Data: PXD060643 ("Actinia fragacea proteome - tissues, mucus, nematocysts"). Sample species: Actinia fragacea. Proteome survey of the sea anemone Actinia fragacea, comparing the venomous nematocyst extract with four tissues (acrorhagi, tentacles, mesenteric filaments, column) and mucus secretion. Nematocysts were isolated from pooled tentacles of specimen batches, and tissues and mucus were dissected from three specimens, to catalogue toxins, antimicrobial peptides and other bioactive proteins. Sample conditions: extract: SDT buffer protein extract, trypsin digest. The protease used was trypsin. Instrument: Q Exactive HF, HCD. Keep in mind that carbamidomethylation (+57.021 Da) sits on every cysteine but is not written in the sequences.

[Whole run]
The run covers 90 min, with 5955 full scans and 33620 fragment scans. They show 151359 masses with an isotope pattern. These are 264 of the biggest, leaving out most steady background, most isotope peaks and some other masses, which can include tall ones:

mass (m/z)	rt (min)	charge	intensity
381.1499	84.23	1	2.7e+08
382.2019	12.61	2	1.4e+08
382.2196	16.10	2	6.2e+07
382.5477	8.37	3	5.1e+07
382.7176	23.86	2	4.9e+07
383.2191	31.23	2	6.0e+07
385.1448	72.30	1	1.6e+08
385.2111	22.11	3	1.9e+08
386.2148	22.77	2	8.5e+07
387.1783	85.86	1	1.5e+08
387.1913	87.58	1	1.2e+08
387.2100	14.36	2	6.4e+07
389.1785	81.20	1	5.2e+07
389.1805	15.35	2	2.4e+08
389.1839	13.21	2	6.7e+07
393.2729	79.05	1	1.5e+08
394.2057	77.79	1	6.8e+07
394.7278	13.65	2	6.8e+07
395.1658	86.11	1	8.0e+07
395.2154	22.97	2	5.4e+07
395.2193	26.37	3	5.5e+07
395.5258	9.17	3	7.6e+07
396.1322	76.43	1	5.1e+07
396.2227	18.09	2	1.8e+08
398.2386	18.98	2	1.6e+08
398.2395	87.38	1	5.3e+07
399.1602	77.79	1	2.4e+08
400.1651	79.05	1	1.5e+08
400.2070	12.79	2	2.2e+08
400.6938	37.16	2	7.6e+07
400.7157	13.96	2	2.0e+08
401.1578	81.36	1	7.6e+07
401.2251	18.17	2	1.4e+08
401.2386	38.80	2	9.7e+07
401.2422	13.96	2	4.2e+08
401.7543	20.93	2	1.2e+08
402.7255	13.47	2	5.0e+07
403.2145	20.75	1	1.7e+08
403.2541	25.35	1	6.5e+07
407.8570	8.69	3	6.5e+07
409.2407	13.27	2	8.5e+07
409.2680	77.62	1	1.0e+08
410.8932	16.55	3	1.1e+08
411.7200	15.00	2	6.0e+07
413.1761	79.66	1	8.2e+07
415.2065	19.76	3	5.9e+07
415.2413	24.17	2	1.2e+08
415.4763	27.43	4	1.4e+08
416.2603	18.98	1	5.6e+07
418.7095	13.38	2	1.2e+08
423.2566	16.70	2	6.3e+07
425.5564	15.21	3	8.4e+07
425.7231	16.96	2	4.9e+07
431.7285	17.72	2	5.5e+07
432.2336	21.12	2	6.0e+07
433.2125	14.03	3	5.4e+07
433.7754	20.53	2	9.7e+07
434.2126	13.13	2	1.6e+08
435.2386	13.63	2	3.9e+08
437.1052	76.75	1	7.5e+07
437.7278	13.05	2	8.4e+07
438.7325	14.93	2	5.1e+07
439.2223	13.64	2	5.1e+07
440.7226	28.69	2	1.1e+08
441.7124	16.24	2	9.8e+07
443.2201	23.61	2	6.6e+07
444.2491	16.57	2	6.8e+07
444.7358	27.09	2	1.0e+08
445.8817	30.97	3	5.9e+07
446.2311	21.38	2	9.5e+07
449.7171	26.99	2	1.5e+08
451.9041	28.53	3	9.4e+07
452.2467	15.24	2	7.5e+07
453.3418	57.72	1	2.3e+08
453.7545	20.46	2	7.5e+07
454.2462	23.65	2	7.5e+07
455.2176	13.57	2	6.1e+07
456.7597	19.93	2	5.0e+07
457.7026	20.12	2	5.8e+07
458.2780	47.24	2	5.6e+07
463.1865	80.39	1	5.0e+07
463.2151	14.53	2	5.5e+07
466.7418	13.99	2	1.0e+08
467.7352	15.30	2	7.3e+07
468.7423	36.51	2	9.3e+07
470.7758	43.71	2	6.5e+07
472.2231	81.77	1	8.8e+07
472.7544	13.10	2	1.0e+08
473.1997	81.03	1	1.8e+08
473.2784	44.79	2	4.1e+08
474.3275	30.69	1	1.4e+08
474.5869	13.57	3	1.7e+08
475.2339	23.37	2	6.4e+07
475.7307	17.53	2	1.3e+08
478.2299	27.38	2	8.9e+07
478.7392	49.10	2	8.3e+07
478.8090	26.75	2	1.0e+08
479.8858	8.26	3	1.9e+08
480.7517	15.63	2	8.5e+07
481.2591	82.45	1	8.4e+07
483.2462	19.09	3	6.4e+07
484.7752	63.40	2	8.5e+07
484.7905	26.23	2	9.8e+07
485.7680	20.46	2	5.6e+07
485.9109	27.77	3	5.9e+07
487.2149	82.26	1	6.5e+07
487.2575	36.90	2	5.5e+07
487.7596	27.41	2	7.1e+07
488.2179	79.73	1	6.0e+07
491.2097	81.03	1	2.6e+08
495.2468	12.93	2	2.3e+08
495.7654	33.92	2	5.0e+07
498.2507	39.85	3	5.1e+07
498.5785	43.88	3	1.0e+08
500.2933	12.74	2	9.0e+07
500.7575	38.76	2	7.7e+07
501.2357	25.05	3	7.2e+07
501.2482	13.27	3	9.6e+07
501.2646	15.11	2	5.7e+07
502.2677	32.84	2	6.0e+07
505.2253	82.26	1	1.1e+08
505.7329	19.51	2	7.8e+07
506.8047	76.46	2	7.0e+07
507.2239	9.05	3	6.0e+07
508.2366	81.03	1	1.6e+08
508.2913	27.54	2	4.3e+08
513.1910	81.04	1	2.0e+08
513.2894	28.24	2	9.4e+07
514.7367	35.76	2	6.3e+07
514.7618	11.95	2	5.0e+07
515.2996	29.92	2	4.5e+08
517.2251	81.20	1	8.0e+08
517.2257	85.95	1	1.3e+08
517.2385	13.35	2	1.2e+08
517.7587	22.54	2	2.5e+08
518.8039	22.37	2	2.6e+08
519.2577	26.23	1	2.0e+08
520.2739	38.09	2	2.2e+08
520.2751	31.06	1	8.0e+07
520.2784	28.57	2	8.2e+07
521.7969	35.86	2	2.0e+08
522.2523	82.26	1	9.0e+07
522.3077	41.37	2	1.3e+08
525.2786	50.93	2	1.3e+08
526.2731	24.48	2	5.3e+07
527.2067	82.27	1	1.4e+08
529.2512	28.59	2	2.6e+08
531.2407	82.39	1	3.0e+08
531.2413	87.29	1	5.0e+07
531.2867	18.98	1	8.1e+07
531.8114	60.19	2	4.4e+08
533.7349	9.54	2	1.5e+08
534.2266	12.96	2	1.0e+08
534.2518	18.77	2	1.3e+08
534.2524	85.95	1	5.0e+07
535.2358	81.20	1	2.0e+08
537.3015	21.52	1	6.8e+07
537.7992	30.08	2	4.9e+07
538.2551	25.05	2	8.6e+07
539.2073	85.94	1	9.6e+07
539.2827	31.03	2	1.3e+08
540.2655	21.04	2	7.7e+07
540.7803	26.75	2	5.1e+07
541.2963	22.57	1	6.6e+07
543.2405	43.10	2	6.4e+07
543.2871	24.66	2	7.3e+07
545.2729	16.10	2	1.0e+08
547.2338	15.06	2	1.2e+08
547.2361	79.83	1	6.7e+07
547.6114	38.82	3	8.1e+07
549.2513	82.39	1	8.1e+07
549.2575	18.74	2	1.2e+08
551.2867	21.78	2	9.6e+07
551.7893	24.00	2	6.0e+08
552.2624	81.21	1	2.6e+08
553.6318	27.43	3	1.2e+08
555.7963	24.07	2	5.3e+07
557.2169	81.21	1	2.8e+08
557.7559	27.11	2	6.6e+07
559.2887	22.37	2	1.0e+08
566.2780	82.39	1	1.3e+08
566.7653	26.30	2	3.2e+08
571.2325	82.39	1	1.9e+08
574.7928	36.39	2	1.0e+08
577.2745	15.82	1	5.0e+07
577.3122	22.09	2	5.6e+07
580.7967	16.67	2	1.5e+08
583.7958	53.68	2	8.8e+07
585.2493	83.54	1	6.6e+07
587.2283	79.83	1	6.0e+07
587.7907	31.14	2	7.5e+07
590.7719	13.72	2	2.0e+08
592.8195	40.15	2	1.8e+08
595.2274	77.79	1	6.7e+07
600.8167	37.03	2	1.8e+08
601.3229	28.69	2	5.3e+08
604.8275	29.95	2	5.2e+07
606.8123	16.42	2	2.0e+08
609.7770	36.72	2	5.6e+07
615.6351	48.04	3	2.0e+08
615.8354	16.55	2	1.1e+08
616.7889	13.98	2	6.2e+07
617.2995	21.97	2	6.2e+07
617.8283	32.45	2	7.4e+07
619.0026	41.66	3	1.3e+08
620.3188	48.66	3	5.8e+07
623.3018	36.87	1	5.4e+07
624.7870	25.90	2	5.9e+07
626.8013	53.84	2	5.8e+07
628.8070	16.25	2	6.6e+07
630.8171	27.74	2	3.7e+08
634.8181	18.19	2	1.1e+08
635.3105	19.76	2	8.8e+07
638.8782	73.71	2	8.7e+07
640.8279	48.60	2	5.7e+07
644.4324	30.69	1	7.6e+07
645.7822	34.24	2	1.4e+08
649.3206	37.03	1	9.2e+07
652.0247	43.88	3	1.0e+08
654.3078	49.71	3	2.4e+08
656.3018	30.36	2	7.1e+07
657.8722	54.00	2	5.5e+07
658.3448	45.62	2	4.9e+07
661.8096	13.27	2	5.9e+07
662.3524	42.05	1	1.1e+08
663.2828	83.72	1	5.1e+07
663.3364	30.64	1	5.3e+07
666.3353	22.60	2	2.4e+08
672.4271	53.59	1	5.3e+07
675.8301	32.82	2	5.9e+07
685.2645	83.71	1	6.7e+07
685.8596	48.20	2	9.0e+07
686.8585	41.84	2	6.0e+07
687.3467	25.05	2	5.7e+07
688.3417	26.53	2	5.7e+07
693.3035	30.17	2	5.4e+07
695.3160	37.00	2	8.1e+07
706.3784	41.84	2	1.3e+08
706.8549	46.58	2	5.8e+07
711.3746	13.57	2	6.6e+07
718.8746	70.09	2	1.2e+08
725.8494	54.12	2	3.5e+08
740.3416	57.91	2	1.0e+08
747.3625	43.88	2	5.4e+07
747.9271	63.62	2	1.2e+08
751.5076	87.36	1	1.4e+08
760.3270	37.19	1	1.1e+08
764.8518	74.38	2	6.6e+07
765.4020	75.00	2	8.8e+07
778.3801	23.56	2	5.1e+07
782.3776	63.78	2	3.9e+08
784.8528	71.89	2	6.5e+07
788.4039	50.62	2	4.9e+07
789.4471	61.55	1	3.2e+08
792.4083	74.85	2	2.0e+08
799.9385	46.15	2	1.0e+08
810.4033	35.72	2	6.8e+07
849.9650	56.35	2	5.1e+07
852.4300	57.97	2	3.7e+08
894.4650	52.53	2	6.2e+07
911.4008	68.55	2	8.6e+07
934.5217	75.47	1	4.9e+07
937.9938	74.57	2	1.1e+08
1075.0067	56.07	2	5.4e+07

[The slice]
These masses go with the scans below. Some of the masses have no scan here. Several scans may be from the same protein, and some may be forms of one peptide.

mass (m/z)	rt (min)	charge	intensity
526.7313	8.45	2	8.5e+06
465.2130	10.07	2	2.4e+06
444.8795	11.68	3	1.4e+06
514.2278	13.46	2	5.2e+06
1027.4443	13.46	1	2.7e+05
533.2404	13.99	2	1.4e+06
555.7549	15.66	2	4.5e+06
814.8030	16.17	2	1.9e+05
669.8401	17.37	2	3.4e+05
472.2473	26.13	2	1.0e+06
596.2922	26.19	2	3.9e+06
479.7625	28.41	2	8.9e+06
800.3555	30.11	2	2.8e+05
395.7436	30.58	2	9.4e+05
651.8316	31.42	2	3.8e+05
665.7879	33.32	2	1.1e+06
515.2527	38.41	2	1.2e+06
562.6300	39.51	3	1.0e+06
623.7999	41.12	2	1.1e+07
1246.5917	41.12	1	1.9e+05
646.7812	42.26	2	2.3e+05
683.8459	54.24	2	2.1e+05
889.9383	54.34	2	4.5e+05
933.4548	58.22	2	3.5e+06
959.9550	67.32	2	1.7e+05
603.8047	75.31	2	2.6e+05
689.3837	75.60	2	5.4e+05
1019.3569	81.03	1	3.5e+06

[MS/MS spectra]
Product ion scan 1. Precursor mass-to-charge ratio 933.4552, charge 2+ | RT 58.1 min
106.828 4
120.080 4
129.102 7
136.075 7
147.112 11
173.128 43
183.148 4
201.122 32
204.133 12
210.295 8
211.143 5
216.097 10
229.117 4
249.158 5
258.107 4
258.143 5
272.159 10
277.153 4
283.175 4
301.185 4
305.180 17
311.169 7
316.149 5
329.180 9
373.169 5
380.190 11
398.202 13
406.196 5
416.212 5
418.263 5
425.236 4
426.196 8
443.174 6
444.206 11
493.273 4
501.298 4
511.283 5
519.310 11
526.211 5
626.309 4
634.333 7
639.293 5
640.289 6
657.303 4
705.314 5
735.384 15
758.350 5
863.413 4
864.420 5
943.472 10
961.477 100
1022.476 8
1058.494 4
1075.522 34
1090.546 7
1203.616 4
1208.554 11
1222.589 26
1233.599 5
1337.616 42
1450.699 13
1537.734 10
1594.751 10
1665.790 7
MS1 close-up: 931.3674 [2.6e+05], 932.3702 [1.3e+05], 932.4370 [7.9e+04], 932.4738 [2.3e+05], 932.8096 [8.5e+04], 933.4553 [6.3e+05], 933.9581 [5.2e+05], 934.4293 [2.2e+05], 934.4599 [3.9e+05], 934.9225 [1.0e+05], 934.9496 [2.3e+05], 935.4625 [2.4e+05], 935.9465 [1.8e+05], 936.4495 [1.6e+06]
Peak labels: y1 (147.112) | y2 (204.133) | y3 (305.180) | y4 (418.263) | y5 (519.310) | y6 (634.333) | y7 (735.384) | y8 (864.420) | y9 (961.477) | y10 (1075.522) | y11 (1222.589) | y12 (1337.616) | y13 (1450.699) | y14 (1537.734) | y15 (1594.751) | y16 (1665.790) | b2 (201.122) | b3 (272.159) | b4 (329.180) | b5 (416.212) | y1-H2O (129.102) | y5-H2O (501.298) | y9-H2O (943.472) | y10-NH3 (1058.494) | b4-H2O (311.169) | b5-H2O (398.202) | b6-H2O (511.283) | b7-H2O (626.309) | a2 (173.128) | a4 (301.185) | internal-AGS (216.097) | internal-LD (229.117) | internal-GSL (258.143) | internal-SLD (316.149) | internal-GSLD (373.169) | internal-PETD (443.174) | internal-PETDTL (657.303) | imm(F) (120.080)
Call: SIAGSLDFNPETDTLTGK (99%)
Protein: Aconitate hydratase, mitochondrial (LOC116305965, A0A6P8IWQ4, Actinia tenebrosa)

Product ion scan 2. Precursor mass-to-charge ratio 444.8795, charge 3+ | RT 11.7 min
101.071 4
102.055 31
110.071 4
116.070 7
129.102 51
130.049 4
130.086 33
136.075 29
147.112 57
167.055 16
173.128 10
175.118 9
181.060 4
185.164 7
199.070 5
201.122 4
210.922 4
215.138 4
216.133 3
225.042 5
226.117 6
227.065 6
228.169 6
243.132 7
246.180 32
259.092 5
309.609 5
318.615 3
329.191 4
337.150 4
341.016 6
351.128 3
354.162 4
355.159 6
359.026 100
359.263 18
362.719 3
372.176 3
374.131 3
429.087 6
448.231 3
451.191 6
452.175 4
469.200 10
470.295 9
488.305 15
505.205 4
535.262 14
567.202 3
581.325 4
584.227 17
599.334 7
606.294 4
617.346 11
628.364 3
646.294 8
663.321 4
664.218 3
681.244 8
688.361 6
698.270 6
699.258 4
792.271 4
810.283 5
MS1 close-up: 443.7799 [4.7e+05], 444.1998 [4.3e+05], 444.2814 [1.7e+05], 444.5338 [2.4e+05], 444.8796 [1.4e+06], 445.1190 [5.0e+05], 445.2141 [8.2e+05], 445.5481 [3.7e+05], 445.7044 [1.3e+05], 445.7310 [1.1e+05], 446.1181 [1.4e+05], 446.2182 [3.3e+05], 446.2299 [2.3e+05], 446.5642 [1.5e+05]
Peak labels: y1 (147.112) | y2 (246.180) | y3 (359.263) | y4 (488.305) | y5 (617.346) | y1-H2O (129.102) | y1-NH3 (130.086) | y2-H2O (228.169) | y4-H2O (470.295) | y5-H2O (599.334) | b2-H2O (227.065) | b3-H2O (355.159) | b4-H2O (469.200) | b5-H2O (584.227) | b6-H2O (698.270) | b6-NH3 (699.258) | a1 (102.055) | internal-EEL-H2O (354.162) | internal-EEL (372.176)
Call: EDKNDNEELVK (99%)
Protein: Vesicle-associated membrane protein-associated protein B-like (LOC116292475, A0A6P8HL52, Actinia tenebrosa)

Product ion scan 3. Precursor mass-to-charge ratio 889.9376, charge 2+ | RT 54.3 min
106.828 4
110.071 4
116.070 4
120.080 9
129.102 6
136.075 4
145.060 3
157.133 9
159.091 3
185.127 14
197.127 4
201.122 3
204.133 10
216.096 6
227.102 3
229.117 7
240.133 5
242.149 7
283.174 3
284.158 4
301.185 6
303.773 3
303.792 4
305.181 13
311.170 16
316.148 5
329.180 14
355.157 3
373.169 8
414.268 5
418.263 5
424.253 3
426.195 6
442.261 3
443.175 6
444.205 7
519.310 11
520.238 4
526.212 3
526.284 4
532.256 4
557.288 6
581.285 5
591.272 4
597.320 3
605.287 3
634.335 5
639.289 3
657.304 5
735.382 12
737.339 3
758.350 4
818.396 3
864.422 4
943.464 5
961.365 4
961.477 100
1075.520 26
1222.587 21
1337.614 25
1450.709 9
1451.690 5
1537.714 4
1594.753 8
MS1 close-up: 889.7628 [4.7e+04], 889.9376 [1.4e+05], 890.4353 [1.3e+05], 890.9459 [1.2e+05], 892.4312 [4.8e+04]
Relative to scan 1, the neutral mass is about 87.04 Da lighter. Shared peaks include scan 1's y8, y9, y10, y11, y12, y13, y14 and y15. Shifted by that mass: scan 1's b3 to 185.127 (b2 here), b4 to 242.149 (b3 here), b5 to 329.180 (b4 here).
Peak labels: y2 (204.133) | y3 (305.181) | y4 (418.263) | y5 (519.310) | y6 (634.335) | y7 (735.382) | y8 (864.422) | y9 (961.477) | y10 (1075.520) | y11 (1222.587) | y12 (1337.614) | y13 (1450.709) | y14 (1537.714) | y15 (1594.753) | b2 (185.127) | b3 (242.149) | b4 (329.180) | b5 (442.261) | b6 (557.288) | b8 (818.396) | y1-H2O (129.102) | y9-H2O (943.464) | b4-H2O (311.170) | b5-H2O (424.253) | a2 (157.133) | a4 (301.185) | a5 (414.268) | internal-GS (145.060) | internal-SL (201.122) | internal-AGS (216.096) | internal-PE (227.102) | internal-LD (229.117) | internal-SLD (316.148) | internal-GSLD (373.169) | internal-PETD (443.175) | internal-PETDTL (657.304) | imm(F) (120.080)
Call: IAGSLDFNPETDTLTGK (99%)
Protein: Aconitate hydratase, mitochondrial (LOC116305965, A0A6P8IWQ4, Actinia tenebrosa)

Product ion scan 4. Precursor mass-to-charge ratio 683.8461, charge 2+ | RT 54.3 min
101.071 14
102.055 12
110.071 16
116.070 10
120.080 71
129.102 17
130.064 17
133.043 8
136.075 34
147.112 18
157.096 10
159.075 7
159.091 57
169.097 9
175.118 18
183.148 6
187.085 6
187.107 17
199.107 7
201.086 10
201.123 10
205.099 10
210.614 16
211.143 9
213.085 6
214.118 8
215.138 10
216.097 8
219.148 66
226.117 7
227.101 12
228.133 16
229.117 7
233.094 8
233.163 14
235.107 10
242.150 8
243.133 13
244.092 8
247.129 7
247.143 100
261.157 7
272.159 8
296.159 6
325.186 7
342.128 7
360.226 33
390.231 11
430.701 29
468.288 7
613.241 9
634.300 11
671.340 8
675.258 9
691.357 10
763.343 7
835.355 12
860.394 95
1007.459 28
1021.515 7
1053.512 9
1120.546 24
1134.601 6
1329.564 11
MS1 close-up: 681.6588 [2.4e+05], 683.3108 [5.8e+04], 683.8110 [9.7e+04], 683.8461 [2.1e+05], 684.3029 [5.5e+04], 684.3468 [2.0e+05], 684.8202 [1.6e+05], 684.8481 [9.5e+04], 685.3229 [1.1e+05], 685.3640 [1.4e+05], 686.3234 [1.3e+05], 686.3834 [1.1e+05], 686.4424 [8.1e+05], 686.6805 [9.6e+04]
Peak labels: y1 (147.112) | y4 (390.231) | y6 (634.300) | y7 (763.343) | y8 (860.394) | y8^2+ (430.701) | y9 (1007.459) | y10 (1120.546) | b2 (247.143) | b3 (360.226) | y1-H2O (129.102) | a2 (219.148) | internal-PE-CO (199.107) | internal-EA (201.086) | internal-PE (227.101) | internal-LF-CO (233.163) | internal-LF (261.157) | internal-PED (342.128) | internal-PEDEAA (613.241) | imm(E) (102.055) | imm(F) (120.080)
Call: FVLFPEDEAATK (99%)
Protein: Nuclear transport factor 2 (LOC116304746, A0A6P8IWP2, Actinia tenebrosa)

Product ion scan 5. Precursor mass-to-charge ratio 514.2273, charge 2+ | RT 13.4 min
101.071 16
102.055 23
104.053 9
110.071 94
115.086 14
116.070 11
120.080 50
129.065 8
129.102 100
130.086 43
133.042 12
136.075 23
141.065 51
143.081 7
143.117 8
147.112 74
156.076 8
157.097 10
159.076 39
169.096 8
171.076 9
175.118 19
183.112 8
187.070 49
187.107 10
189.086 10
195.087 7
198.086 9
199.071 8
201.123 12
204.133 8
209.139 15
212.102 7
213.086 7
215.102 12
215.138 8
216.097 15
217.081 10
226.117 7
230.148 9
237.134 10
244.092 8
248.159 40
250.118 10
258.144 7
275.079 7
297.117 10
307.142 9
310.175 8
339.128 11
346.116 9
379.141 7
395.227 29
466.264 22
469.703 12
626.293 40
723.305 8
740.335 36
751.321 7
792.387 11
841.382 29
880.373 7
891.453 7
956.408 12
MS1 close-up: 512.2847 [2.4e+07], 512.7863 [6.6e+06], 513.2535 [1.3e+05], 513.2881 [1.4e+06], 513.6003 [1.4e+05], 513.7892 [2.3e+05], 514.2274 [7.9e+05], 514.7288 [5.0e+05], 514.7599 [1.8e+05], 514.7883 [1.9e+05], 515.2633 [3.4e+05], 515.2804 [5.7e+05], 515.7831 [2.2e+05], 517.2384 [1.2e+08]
Peak labels: y1 (147.112) | y2 (248.159) | y3 (395.227) | y4 (466.264) | y5 (626.293) | y6 (740.335) | y7 (841.382) | y8 (956.408) | b2 (187.070) | y1-H2O (129.102) | y1-NH3 (130.086) | y2-H2O (230.148) | y6-NH3 (723.305) | y8-H2O^2+ (469.703) | a2 (159.076) | internal-DT-CO (189.086) | internal-TN-H2O (198.086) | internal-DT-H2O (199.071) | internal-TN (216.097) | internal-DT (217.081) | internal-NC (275.079) | internal-NCA (346.116) | internal-CAF (379.141) | imm(F) (120.080) | imm(C(cam)) (133.042)
Call: ADTNCAFTK (99%)
Protein: Peroxiredoxin-5 (LOC116306146, A0A6P8J1R1, Actinia tenebrosa)

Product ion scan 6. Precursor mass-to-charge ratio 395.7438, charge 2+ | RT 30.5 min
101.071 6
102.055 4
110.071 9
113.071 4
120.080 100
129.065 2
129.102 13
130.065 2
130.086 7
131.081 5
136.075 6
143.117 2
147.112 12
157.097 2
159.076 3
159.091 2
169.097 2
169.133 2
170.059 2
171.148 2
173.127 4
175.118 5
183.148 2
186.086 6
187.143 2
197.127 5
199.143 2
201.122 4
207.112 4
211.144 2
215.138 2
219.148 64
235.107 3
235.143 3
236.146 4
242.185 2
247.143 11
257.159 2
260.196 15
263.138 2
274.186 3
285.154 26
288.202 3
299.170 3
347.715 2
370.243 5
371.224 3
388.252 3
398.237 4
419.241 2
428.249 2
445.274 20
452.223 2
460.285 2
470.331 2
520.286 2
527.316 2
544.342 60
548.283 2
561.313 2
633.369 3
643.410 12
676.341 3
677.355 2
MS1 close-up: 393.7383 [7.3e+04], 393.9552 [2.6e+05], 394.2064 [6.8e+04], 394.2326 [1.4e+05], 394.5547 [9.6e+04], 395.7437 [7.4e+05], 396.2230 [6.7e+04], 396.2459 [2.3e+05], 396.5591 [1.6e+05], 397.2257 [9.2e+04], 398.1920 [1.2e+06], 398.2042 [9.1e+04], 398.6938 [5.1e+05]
Peak labels: y1 (147.112) | y2 (260.196) | y3 (388.252) | y4 (445.274) | y5 (544.342) | y6 (643.410) | b2 (247.143) | y1-H2O (129.102) | y1-NH3 (130.086) | y2-H2O (242.185) | y3-H2O (370.243) | y3-NH3 (371.224) | y4-NH3 (428.249) | y5-NH3 (527.316) | a2 (219.148) | internal-VG (157.097) | internal-VV-CO (171.148) | internal-GQ (186.086) | internal-VV (199.143) | internal-VGQ (285.154) | internal-GQL (299.170) | internal-VGQL (398.237) | imm(Q) (101.071) | imm(F) (120.080)
Call: FVVGQLK (99%)
Protein: Nuclear transport factor 2 (LOC116304746, A0A6P8IWP2, Actinia tenebrosa)

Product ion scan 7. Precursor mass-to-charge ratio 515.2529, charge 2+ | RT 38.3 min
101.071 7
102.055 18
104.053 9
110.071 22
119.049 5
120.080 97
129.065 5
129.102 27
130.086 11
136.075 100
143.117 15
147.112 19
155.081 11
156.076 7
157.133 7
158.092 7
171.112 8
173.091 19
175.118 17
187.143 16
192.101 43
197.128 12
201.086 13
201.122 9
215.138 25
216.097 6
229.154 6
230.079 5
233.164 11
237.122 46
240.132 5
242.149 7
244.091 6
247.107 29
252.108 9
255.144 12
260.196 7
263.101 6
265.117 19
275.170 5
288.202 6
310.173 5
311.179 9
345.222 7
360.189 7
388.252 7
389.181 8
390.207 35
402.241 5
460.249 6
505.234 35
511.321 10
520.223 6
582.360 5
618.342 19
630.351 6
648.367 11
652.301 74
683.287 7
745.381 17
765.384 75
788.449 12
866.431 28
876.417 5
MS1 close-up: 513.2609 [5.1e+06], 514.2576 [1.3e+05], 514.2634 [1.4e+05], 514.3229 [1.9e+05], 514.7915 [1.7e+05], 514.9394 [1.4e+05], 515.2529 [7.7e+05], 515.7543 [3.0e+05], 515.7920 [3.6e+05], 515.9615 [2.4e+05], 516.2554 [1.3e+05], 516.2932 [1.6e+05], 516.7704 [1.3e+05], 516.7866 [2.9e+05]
Peak labels: y1 (175.118) | y3 (390.207) | y4 (505.234) | y5 (652.301) | y6 (765.384) | y7 (866.431) | b2 (265.117) | y1-NH3 (158.092) | b2-H2O (247.107) | b3-H2O (360.189) | a2 (237.122) | internal-TL-CO (187.143) | internal-TL-H2O (197.128) | internal-TL (215.138) | internal-TN (216.097) | internal-FD (263.101) | imm(F) (120.080) | imm(Y) (136.075)
Call: YTLFDTNR (99%)
Protein: Nuclear transport factor 2 (LOC116304746, A0A6P8IWP2, Actinia tenebrosa)

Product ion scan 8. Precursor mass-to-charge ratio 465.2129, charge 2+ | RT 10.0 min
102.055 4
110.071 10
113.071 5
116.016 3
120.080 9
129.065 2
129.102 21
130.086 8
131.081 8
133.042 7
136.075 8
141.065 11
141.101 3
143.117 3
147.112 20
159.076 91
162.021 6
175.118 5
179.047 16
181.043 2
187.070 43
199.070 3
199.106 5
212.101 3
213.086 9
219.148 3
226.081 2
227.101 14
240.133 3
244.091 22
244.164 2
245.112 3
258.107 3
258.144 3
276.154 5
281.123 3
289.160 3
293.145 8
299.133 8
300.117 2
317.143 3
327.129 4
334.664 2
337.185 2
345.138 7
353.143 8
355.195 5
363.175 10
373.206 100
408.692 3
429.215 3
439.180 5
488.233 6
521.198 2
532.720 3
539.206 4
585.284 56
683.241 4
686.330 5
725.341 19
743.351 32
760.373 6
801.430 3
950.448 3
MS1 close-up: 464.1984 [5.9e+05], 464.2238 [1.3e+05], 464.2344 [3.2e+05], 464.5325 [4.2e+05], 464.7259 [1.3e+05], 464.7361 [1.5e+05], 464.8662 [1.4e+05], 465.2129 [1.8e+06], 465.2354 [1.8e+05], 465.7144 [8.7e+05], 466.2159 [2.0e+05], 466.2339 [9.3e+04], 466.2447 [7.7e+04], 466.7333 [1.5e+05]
Peak labels: y1 (147.112) | y2 (276.154) | y3 (373.206) | y4 (488.233) | y5 (585.284) | y5^2+ (293.145) | y6 (686.330) | y7 (743.351) | b2 (187.070) | b3 (244.091) | b4 (345.138) | y1-H2O (129.102) | y1-NH3 (130.086) | y2-H2O (258.144) | y3-H2O (355.195) | y6-H2O^2+ (334.664) | y7-H2O (725.341) | y7-H2O^2+ (363.175) | b3-H2O (226.081) | b4-H2O (327.129) | b6-H2O (539.206) | a2 (159.076) | a4 (317.143) | internal-AG (129.065) | internal-TP (199.106) | internal-PD (213.086) | internal-PE (227.101) | internal-PDPE (439.180) | imm(E) (102.055)
Call: DAGTPDPEK (99%)
Protein: Uncharacterized protein LOC116297541 (LOC116297541, A0A6P8I287, Actinia tenebrosa)

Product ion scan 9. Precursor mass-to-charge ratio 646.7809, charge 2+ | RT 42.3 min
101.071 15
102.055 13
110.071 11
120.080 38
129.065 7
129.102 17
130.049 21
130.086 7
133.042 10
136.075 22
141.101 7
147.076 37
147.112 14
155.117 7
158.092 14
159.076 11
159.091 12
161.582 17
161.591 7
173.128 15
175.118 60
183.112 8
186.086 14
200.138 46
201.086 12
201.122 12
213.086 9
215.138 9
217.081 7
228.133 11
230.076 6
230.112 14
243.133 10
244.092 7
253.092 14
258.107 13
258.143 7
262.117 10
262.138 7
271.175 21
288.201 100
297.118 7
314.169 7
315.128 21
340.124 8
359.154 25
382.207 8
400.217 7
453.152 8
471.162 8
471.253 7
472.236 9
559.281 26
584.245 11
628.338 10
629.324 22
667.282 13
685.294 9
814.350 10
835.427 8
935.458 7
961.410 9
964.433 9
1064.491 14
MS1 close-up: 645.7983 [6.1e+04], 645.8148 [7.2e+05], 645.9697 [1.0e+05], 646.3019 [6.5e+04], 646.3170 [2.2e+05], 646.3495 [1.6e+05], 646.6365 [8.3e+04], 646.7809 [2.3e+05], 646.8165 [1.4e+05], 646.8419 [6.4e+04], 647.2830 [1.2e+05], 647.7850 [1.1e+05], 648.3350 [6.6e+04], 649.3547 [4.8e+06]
Peak labels: y1 (147.076) | b2 (253.092) | b3 (340.124) | b4 (471.162) | b5 (584.245) | b6 (685.294) | b8 (961.410) | y1-H2O (129.065) | y1-NH3 (130.049) | y2-NH3 (258.107) | y3-NH3 (315.128) | b4-H2O (453.152) | b6-H2O (667.282) | b7-H2O (814.350) | imm(Q) (101.071) | imm(E) (102.055) | imm(H) (110.071) | imm(F) (120.080)
Call: DHSMLTFEGQQ (99%)
Protein: Nuclear transport factor 2 (LOC116304746, A0A6P8IWP2, Actinia tenebrosa)

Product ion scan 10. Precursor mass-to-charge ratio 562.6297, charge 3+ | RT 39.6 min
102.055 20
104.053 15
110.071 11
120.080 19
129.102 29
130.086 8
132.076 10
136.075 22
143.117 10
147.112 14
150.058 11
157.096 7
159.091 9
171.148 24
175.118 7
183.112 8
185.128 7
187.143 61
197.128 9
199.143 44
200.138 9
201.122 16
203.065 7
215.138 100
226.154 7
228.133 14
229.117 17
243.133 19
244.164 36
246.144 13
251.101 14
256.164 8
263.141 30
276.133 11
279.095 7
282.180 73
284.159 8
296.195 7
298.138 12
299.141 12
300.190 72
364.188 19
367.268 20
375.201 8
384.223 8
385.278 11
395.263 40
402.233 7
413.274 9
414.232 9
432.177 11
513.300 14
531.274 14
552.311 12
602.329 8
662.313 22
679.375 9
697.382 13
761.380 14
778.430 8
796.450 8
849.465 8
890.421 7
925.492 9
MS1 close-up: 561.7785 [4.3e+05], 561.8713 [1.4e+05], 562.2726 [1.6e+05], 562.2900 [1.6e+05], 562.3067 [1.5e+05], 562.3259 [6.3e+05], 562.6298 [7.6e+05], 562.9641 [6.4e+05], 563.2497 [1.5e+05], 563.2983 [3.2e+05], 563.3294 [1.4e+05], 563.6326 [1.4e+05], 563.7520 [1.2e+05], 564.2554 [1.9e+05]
Peak labels: y1 (147.112) | y2 (244.164) | y4 (402.233) | y5 (531.274) | y6 (662.313) | y7 (761.380) | y8 (890.421) | b2 (157.096) | b5 (513.300) | b7 (697.382) | b8 (796.450) | b9 (925.492) | y1-NH3 (130.086) | y2-H2O (226.154) | y4-H2O (384.223) | b7-H2O (679.375) | a2 (129.102) | internal-PSV (284.159) | internal-GDKL (414.232) | imm(E) (102.055) | imm(M) (104.053)
Call: VGDKLPSVEVMEGTPK (99%)
Protein: Peroxiredoxin-5 (LOC116306146, A0A6P8J1R1, Actinia tenebrosa)

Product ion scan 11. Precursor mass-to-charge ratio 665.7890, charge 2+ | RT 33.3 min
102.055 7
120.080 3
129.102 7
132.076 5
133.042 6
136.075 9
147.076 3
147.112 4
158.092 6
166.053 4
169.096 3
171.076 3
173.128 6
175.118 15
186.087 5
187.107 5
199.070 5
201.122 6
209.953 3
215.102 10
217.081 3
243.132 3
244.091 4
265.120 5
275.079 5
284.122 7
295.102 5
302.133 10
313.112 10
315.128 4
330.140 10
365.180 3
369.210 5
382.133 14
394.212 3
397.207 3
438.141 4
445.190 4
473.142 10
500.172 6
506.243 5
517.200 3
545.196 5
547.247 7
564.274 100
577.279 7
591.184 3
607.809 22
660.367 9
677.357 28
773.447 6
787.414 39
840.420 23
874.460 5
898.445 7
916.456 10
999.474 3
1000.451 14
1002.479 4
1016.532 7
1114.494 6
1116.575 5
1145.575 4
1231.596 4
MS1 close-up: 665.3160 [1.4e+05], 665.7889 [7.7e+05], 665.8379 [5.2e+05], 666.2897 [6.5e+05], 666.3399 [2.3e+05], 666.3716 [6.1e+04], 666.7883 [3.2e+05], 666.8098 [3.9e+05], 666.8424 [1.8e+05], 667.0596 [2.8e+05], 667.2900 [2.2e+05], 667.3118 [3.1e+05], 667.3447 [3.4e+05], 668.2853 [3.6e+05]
Peak labels: y1 (175.118) | y4 (564.274) | y5 (677.357) | y6 (840.420) | y7 (1000.451) | y8 (1114.494) | b2 (217.081) | y1-NH3 (158.092) | y4-NH3 (547.247) | b2-H2O (199.070) | b3-H2O (313.112) | b4-H2O (473.142) | a1 (102.055) | internal-NC (275.079) | internal-NCY (438.141) | imm(C(cam)) (133.042) | imm(Y) (136.075)
Call: ESNCYIPYER (99%)
Protein: Aconitate hydratase, mitochondrial (LOC116305965, A0A6P8IWQ4, Actinia tenebrosa)

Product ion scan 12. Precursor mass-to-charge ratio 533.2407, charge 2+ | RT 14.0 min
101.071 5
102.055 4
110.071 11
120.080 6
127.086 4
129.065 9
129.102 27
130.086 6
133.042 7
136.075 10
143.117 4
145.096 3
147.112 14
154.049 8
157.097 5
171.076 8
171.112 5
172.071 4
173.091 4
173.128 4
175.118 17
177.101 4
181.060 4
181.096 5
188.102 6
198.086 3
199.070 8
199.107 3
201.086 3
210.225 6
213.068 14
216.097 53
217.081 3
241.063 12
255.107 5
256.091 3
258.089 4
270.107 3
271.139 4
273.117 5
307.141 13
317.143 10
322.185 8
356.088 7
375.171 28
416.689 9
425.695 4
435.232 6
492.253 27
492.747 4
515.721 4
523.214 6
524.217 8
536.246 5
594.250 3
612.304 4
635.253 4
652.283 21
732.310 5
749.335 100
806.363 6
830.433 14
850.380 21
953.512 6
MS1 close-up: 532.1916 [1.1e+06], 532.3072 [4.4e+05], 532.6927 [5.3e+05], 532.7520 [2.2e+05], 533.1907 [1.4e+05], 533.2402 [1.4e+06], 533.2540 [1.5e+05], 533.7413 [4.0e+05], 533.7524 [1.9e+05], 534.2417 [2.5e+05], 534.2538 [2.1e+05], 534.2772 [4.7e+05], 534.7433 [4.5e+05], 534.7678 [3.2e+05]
Peak labels: y1 (175.118) | y3 (435.232) | y4 (492.253) | y5 (652.283) | y6 (749.335) | y6^2+ (375.171) | y7 (850.380) | y7^2+ (425.695) | b2 (216.097) | b3 (317.143) | y5-NH3 (635.253) | y6-NH3 (732.310) | y7-H2O^2+ (416.689) | b2-H2O (198.086) | b2-NH3 (199.070) | a2 (188.102) | internal-TP-CO (171.112) | internal-TP-H2O (181.096) | internal-TP (199.107) | internal-PC (258.089) | imm(C(cam)) (133.042) | imm(Y) (136.075)
Call: TNTPCGPYR (99%)
Protein: Uncharacterized protein LOC116297541 (LOC116297541, A0A6P8I287, Actinia tenebrosa)

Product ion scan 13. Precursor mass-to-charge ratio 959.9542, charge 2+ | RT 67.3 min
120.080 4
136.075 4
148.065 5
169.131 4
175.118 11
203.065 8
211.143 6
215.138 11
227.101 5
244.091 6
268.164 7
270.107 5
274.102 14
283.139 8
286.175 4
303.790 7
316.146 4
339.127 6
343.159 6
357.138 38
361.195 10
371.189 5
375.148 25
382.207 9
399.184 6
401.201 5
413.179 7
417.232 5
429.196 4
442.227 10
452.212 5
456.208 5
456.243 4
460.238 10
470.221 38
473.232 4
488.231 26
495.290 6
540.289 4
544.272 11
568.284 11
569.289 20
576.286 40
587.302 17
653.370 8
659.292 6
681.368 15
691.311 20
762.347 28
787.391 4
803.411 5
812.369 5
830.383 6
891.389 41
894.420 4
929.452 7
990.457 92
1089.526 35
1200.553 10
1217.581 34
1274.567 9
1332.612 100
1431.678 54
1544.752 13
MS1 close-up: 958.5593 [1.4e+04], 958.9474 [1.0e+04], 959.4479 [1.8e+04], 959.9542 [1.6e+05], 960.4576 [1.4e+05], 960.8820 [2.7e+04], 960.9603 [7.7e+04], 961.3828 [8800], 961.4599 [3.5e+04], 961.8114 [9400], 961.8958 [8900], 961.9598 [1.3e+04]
Peak labels: y1 (175.118) | y2 (361.195) | y4 (576.286) | y5 (691.311) | y6 (762.347) | y7 (891.389) | y8 (990.457) | y9 (1089.526) | y10 (1217.581) | y11 (1332.612) | y12 (1431.678) | y13 (1544.752) | b2 (203.065) | b3 (274.102) | b4 (375.148) | b5 (488.231) | b6 (587.302) | b8 (830.383) | b9 (929.452) | y10-NH3 (1200.553) | b4-H2O (357.138) | b5-H2O (470.221) | b6-H2O (569.289) | b8-H2O (812.369) | a5 (460.238) | internal-TL (215.138) | internal-DQ (244.091) | internal-ATL-H2O (268.164) | internal-ATL (286.175) | internal-VDQ (343.159) | internal-DATL (401.201) | internal-VDQV (442.227) | internal-LVDQ (456.243)
Call: SDATLVDQVVEADSQWR (99%)
Protein: serine--tRNA ligase (LOC116300296, A0A6P8IA72, Actinia tenebrosa)

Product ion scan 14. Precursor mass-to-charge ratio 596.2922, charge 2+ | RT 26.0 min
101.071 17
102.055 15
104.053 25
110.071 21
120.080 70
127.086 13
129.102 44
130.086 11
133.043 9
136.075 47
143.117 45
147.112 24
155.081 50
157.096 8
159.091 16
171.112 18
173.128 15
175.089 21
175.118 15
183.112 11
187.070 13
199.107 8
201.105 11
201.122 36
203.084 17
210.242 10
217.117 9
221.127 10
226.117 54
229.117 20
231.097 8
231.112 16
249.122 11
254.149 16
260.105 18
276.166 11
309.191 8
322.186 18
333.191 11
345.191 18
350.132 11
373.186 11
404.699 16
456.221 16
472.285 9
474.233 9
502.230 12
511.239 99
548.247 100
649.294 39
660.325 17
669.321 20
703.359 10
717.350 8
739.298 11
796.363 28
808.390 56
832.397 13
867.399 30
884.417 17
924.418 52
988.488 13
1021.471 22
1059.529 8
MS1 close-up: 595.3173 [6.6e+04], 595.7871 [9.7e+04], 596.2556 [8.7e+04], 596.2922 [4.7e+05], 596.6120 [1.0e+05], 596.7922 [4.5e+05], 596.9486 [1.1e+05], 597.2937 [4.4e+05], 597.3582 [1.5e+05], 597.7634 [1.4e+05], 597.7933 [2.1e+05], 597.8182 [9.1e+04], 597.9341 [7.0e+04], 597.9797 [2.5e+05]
Peak labels: y1 (147.112) | y5 (548.247) | y6 (649.294) | y7 (796.363) | y8 (867.399) | y9 (924.418) | y10 (1021.471) | y10^2+ (511.239) | b2 (171.112) | y1-H2O (129.102) | y1-NH3 (130.086) | y2-NH3 (217.117) | y10-H2O^2+ (502.230) | a2 (143.117) | internal-PGA (226.117) | internal-VPG (254.149) | internal-PGAF (373.186) | internal-PGAFT (474.233) | imm(F) (120.080) | imm(C(cam)) (133.043)
Call: AVPGAFTPGCSK (99%)
Protein: Peroxiredoxin-5 (LOC116306146, A0A6P8J1R1, Actinia tenebrosa)

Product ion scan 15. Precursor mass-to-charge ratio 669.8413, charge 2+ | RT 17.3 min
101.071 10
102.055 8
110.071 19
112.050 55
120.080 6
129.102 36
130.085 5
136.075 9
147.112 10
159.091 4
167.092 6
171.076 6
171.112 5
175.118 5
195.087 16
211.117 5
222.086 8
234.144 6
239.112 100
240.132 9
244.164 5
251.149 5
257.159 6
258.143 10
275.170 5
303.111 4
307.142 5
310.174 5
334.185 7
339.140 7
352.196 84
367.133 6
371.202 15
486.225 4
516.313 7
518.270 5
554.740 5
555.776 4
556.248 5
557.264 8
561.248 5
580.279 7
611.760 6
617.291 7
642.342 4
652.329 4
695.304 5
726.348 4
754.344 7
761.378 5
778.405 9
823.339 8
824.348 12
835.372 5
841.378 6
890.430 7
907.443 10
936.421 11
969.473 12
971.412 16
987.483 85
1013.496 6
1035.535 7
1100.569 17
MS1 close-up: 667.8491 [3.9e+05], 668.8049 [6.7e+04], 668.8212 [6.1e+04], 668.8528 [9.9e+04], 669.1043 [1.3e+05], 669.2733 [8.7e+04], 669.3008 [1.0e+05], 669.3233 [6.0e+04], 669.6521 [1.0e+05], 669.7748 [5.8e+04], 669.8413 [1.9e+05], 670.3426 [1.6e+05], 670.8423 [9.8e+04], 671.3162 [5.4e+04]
Peak labels: y1 (147.112) | y2 (234.144) | y3 (371.202) | y4 (486.225) | y5 (557.264) | y8 (890.430) | y9 (987.483) | y10 (1100.569) | b2 (239.112) | b3 (352.196) | y1-H2O (129.102) | y1-NH3 (130.085) | y9-H2O (969.473) | b3-H2O (334.185) | a2 (211.117) | internal-HL (251.149) | internal-PGYIAD (617.291) | imm(H) (110.071) | imm(Y) (136.075)
Call: THLPGYIADHSK (99%)
Protein: Peroxiredoxin-5 (LOC116306146, A0A6P8J1R1, Actinia tenebrosa)

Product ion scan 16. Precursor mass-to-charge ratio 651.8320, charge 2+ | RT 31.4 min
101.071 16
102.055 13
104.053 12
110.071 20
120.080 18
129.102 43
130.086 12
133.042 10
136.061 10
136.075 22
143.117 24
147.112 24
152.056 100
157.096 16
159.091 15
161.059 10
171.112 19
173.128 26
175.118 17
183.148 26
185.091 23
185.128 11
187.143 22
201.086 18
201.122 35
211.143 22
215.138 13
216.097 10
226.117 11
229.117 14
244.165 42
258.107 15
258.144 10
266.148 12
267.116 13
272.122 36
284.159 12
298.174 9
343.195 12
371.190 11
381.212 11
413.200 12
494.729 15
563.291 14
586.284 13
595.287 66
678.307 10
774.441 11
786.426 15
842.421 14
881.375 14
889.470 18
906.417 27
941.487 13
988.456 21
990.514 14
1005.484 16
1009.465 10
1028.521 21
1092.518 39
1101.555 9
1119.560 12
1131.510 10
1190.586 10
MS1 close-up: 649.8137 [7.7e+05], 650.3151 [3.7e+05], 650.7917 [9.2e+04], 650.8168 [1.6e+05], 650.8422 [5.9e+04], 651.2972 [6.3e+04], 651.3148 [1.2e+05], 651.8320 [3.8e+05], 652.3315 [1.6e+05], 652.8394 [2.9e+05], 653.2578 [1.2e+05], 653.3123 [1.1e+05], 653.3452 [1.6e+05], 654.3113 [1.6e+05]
Peak labels: y1 (147.112) | y2 (244.165) | y6 (678.307) | y8 (906.417) | y9 (1005.484) | y10 (1092.518) | y11^2+ (595.287) | b2 (211.143) | b3 (298.174) | y1-H2O (129.102) | y1-NH3 (130.086) | y8-CH4SO (842.421) | y9-CH4SO (941.487) | y9-NH3 (988.456) | y9-NH3^2+ (494.729) | y10-CH4SO (1028.521) | y11-CH4SO^2+ (563.291) | y11-H2O^2+ (586.284) | a2 (183.148) | internal-PSV-H2O (266.148) | internal-PSV (284.159) | internal-PSVE (413.200) | imm(E) (102.055) | imm(M) (104.053)
Call: LPSVEVM(ox)EGTPK (99%)
Protein: Peroxiredoxin-5 (LOC116306146, A0A6P8J1R1, Actinia tenebrosa)
Likely interfering peptide: IAETDGQLSTLR (2+), giving y1 (175.118) | b2 (185.128) | y7 (774.441) | y8 (889.470) | y9 (990.514) | y10 (1119.560)

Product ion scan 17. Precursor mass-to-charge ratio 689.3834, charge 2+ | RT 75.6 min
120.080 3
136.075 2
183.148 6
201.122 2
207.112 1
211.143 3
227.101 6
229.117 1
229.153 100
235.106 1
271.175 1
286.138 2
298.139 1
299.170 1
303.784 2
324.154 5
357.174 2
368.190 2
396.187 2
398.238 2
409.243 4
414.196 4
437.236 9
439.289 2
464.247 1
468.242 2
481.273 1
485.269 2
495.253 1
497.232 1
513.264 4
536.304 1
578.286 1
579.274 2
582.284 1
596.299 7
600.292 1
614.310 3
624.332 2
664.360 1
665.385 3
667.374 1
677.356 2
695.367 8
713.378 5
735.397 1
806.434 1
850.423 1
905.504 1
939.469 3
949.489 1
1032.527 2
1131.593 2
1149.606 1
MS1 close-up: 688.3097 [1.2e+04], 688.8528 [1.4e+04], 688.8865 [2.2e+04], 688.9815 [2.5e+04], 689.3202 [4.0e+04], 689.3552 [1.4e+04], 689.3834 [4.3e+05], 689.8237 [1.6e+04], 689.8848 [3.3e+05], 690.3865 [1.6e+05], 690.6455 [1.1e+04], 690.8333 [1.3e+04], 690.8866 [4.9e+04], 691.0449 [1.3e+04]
Peak labels: y2 (229.153) | y4 (439.289) | y6 (665.385) | b4 (299.170) | b5 (414.196) | b6 (513.264) | b7 (614.310) | b8 (713.378) | b10 (939.469) | b12 (1149.606) | y2-H2O (211.143) | b5-H2O (396.187) | b6-H2O (495.253) | b7-H2O (596.299) | b8-H2O (695.367) | b12-H2O (1131.593) | a4 (271.175) | a6 (485.269) | internal-VT (201.122) | internal-PE (227.101) | internal-LD (229.117) | internal-GLD (286.138) | internal-PEP (324.154) | internal-AGLD (357.174) | internal-PEPI (437.236)
Call: GAGLDVTVPEPIPL (99%)
Protein: Glyoxylate reductase/hydroxypyruvate reductase (LOC116287637, A0A6P8H3Z9, Actinia tenebrosa)

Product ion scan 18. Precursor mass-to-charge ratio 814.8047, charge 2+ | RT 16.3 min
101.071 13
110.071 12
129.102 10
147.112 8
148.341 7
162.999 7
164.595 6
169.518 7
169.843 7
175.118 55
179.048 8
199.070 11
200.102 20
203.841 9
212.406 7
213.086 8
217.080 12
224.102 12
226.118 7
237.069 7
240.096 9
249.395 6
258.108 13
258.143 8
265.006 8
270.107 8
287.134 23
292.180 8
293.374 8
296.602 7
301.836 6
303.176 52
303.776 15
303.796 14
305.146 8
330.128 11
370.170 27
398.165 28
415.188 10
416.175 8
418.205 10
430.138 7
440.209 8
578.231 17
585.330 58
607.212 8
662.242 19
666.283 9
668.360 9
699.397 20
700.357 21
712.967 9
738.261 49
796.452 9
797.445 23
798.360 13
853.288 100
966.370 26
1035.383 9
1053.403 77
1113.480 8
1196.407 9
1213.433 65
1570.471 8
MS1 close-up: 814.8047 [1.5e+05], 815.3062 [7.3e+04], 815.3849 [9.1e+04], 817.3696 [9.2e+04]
Peak labels: y1 (175.118) | y2 (303.176) | y3 (418.205) | y4 (578.231) | y5 (738.261) | y6 (853.288) | y7 (966.370) | y8 (1053.403) | y9 (1213.433) | b2 (217.080) | b4 (416.175) | y8-H2O (1035.383) | y9-NH3 (1196.407) | y10-H2O^2+ (662.242) | b2-H2O (199.070) | b3-H2O (270.107) | b4-H2O (398.165) | internal-AQ (200.102) | internal-SAQ (287.134) | imm(Q) (101.071)
Call: ESAQCSIDCCDQR (99%)
Protein: Uncharacterized protein LOC116291965 (LOC116291965, A0A6P8HQV6, Actinia tenebrosa)

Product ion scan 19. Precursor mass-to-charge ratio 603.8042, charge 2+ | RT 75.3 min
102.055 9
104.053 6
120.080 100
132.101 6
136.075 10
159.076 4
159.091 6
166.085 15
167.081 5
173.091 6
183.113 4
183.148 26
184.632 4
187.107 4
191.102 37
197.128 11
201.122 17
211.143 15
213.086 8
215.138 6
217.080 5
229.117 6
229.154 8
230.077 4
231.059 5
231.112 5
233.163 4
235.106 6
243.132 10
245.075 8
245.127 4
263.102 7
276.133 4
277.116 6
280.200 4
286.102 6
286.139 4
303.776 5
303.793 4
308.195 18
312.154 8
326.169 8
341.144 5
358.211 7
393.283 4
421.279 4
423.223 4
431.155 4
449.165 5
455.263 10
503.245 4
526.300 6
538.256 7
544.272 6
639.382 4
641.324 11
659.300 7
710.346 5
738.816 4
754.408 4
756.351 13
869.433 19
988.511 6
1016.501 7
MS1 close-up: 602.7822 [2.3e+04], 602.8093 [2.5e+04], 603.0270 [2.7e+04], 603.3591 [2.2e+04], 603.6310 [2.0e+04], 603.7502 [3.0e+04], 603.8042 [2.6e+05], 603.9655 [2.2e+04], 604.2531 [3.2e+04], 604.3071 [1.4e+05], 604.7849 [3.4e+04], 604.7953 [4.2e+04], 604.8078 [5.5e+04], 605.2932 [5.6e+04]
Peak labels: y2 (191.102) | b2 (211.143) | b3 (308.195) | b4 (421.279) | b6 (639.382) | b7 (754.408) | b8 (869.433) | b9 (1016.501) | y2-H2O (173.091) | a2 (183.148) | a3 (280.200) | a4 (393.283) | a9 (988.511) | internal-DD (231.059) | internal-DF-CO (235.106) | internal-DF (263.102) | internal-PIF (358.211) | internal-FADD (449.165) | internal-PPIF (455.263) | internal-PPIFA (526.300) | internal-PIFAD (544.272) | internal-PPIFAD (641.324) | internal-PIFADD (659.300) | imm(F) (120.080)
Call: LPPIFADDFTA (99%)
Protein: Uncharacterized protein LOC116297541 (LOC116297541, A0A6P8I287, Actinia tenebrosa)

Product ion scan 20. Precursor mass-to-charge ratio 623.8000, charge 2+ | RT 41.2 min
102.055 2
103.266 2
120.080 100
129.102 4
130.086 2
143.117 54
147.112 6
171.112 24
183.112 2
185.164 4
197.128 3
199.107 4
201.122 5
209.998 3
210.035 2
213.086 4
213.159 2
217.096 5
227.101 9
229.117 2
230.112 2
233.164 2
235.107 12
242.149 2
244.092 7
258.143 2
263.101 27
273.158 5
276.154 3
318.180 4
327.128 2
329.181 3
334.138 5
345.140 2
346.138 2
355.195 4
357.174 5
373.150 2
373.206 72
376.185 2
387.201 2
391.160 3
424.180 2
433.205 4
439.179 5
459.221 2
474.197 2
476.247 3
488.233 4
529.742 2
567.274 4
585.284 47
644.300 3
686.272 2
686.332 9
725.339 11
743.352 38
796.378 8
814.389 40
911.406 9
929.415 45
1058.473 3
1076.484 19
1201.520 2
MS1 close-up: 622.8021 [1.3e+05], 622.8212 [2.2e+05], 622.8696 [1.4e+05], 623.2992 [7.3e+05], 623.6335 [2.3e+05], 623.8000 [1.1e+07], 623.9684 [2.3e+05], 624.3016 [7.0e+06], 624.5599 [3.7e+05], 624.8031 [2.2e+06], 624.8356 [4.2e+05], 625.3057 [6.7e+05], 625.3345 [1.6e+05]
Relative to scan 8, the neutral mass is about 317.17 Da heavier. The peaks in common include that scan's y1, y2, y3, y4, y5, y6 and y7.
Peak labels: y1 (147.112) | y2 (276.154) | y3 (373.206) | y4 (488.233) | y5 (585.284) | y6 (686.332) | y7 (743.352) | y8 (814.389) | y9 (929.415) | y10 (1076.484) | b2 (171.112) | b3 (318.180) | b4 (433.205) | y1-H2O (129.102) | y1-NH3 (130.086) | y2-H2O (258.143) | y3-H2O (355.195) | y5-H2O (567.274) | y7-H2O (725.339) | y8-H2O (796.378) | y9-H2O (911.406) | y10-H2O (1058.473) | y10-H2O^2+ (529.742) | b7-H2O (644.300) | a2 (143.117) | internal-TP (199.107) | internal-PD (213.086) | internal-PE (227.101) | internal-AGT (230.112) | internal-FD-CO (235.107) | internal-DAG (244.092) | internal-FD (263.101) | internal-FDA (334.138) | internal-DAGT (345.140) | internal-LFD (376.185) | internal-FDAG (391.160) | internal-PDPE (439.179) | imm(E) (102.055) | imm(F) (120.080)
Call: GLFDAGTPDPEK (99%)
Protein: Uncharacterized protein LOC116297541 (LOC116297541, A0A6P8I287, Actinia tenebrosa)

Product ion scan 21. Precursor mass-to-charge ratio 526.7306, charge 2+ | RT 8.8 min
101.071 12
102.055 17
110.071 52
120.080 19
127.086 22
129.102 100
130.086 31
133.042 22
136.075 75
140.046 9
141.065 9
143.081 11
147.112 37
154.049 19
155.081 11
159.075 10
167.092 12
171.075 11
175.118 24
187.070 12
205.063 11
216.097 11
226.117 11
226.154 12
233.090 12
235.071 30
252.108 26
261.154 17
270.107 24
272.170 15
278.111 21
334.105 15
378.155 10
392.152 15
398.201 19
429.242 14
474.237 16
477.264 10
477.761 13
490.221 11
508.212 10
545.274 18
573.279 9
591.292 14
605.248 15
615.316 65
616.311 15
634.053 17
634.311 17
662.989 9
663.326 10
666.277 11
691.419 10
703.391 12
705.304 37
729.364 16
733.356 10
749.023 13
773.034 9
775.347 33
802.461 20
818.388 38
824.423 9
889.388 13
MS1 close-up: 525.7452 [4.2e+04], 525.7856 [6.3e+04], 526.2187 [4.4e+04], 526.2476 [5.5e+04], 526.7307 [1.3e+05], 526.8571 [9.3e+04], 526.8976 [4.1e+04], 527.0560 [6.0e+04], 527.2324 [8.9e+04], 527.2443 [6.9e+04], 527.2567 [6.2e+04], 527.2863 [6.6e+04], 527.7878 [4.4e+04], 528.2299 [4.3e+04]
Peak labels: y1 (175.118) | y5 (615.316) | y6 (775.347) | y7 (889.388) | b2 (278.111) | imm(Q) (101.071) | imm(C(cam)) (133.042) | imm(Y) (136.075)
Call: YNCPQNTR (80%); or SM(ox)ICAGGQGR (10%)
Protein: Uncharacterized protein LOC116297541 (LOC116297541, A0A6P8I287, Actinia tenebrosa), if the peptide is right

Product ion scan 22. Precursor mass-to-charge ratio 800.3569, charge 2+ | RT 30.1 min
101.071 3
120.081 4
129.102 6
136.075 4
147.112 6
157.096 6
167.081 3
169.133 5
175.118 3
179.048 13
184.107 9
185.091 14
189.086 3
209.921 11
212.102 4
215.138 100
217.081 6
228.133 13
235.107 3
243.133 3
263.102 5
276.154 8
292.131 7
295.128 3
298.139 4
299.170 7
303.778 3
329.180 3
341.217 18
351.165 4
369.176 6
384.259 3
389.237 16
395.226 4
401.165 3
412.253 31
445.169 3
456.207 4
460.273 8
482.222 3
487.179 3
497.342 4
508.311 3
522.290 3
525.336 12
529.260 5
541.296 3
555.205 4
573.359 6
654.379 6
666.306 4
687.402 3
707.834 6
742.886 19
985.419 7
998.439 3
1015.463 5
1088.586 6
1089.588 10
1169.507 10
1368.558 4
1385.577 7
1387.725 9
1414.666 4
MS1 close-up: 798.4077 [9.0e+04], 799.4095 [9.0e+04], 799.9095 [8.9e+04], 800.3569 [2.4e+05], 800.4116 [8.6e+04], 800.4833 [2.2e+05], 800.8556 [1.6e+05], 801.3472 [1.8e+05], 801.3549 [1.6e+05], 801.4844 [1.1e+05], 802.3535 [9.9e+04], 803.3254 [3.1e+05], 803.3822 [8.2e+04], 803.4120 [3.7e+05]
Peak labels: y2 (215.138) | y3 (329.180) | b2 (217.081) | b4 (401.165) | b15 (1385.577) | y4-NH3 (369.176) | y5-NH3 (456.207) | b15-NH3 (1368.558) | a2 (189.086)
Call: SEPSASPEPSSASGNPV (65%)
Protein: Vesicle-associated membrane protein-associated protein B-like (LOC116292475, A0A6P8HL52, Actinia tenebrosa), if the peptide is right

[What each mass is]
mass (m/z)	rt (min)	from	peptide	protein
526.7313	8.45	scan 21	YNCPQNTR (uncertain)	Uncharacterized protein LOC116297541 (A0A6P8I287), if the peptide is right
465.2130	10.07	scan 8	DAGTPDPEK	Uncharacterized protein LOC116297541 (A0A6P8I287)
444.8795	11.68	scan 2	EDKNDNEELVK	Vesicle-associated membrane protein-associated protein B-like (A0A6P8HL52)
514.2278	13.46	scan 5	ADTNCAFTK	Peroxiredoxin-5 (A0A6P8J1R1)
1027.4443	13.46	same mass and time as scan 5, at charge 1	ADTNCAFTK	Peroxiredoxin-5 (A0A6P8J1R1)
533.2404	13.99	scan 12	TNTPCGPYR	Uncharacterized protein LOC116297541 (A0A6P8I287)
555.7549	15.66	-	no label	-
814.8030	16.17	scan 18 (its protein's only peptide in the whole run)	ESAQCSIDCCDQR	Uncharacterized protein LOC116291965 (A0A6P8HQV6) (rests on one peptide)
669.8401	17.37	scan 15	THLPGYIADHSK	Peroxiredoxin-5 (A0A6P8J1R1)
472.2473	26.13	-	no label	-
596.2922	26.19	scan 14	AVPGAFTPGCSK	Peroxiredoxin-5 (A0A6P8J1R1)
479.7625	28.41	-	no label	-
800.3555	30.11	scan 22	SEPSASPEPSSASGNPV (uncertain)	Vesicle-associated membrane protein-associated protein B-like (A0A6P8HL52), if the peptide is right
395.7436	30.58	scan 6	FVVGQLK	Nuclear transport factor 2 (A0A6P8IWP2)
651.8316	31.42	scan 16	LPSVEVM(ox)EGTPK	Peroxiredoxin-5 (A0A6P8J1R1)
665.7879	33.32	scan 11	ESNCYIPYER	Aconitate hydratase, mitochondrial (A0A6P8IWQ4)
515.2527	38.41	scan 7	YTLFDTNR	Nuclear transport factor 2 (A0A6P8IWP2)
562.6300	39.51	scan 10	VGDKLPSVEVMEGTPK	Peroxiredoxin-5 (A0A6P8J1R1)
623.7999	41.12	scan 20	GLFDAGTPDPEK	Uncharacterized protein LOC116297541 (A0A6P8I287)
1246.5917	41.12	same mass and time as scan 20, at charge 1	GLFDAGTPDPEK	Uncharacterized protein LOC116297541 (A0A6P8I287)
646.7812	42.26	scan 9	DHSMLTFEGQQ	Nuclear transport factor 2 (A0A6P8IWP2)
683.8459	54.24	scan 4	FVLFPEDEAATK	Nuclear transport factor 2 (A0A6P8IWP2)
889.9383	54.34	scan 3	IAGSLDFNPETDTLTGK	Aconitate hydratase, mitochondrial (A0A6P8IWQ4)
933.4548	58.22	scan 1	SIAGSLDFNPETDTLTGK	Aconitate hydratase, mitochondrial (A0A6P8IWQ4)
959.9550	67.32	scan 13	SDATLVDQVVEADSQWR	serine--tRNA ligase (A0A6P8IA72)
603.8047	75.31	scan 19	LPPIFADDFTA	Uncharacterized protein LOC116297541 (A0A6P8I287)
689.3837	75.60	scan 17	GAGLDVTVPEPIPL	Glyoxylate reductase/hydroxypyruvate reductase (A0A6P8H3Z9)
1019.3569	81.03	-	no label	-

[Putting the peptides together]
- Scans 1, 3 and 11: 3 peptides of Aconitate hydratase, mitochondrial (LOC116305965, A0A6P8IWQ4, Actinia tenebrosa). These scans cover residues 38-47 and 500-517 of its 778 residues.
- Scans 4, 6, 7 and 9: 4 peptides of Nuclear transport factor 2 (LOC116304746, A0A6P8IWP2, Actinia tenebrosa). These scans cover residues 17-24, 33-43, 82-88 and 101-112 of its 127 residues.
- Scans 5, 10, 14, 15 and 16: 5 peptides of Peroxiredoxin-5 (LOC116306146, A0A6P8J1R1, Actinia tenebrosa). These scans cover residues 38-53, 71-94 and 131-139 of its 192 residues.
- Scans 8, 12, 19 and 20: 4 peptides of Uncharacterized protein LOC116297541 (LOC116297541, A0A6P8I287, Actinia tenebrosa). These scans cover residues 75-94 and 247-258 of its 287 residues. Scan 21 may belong here too.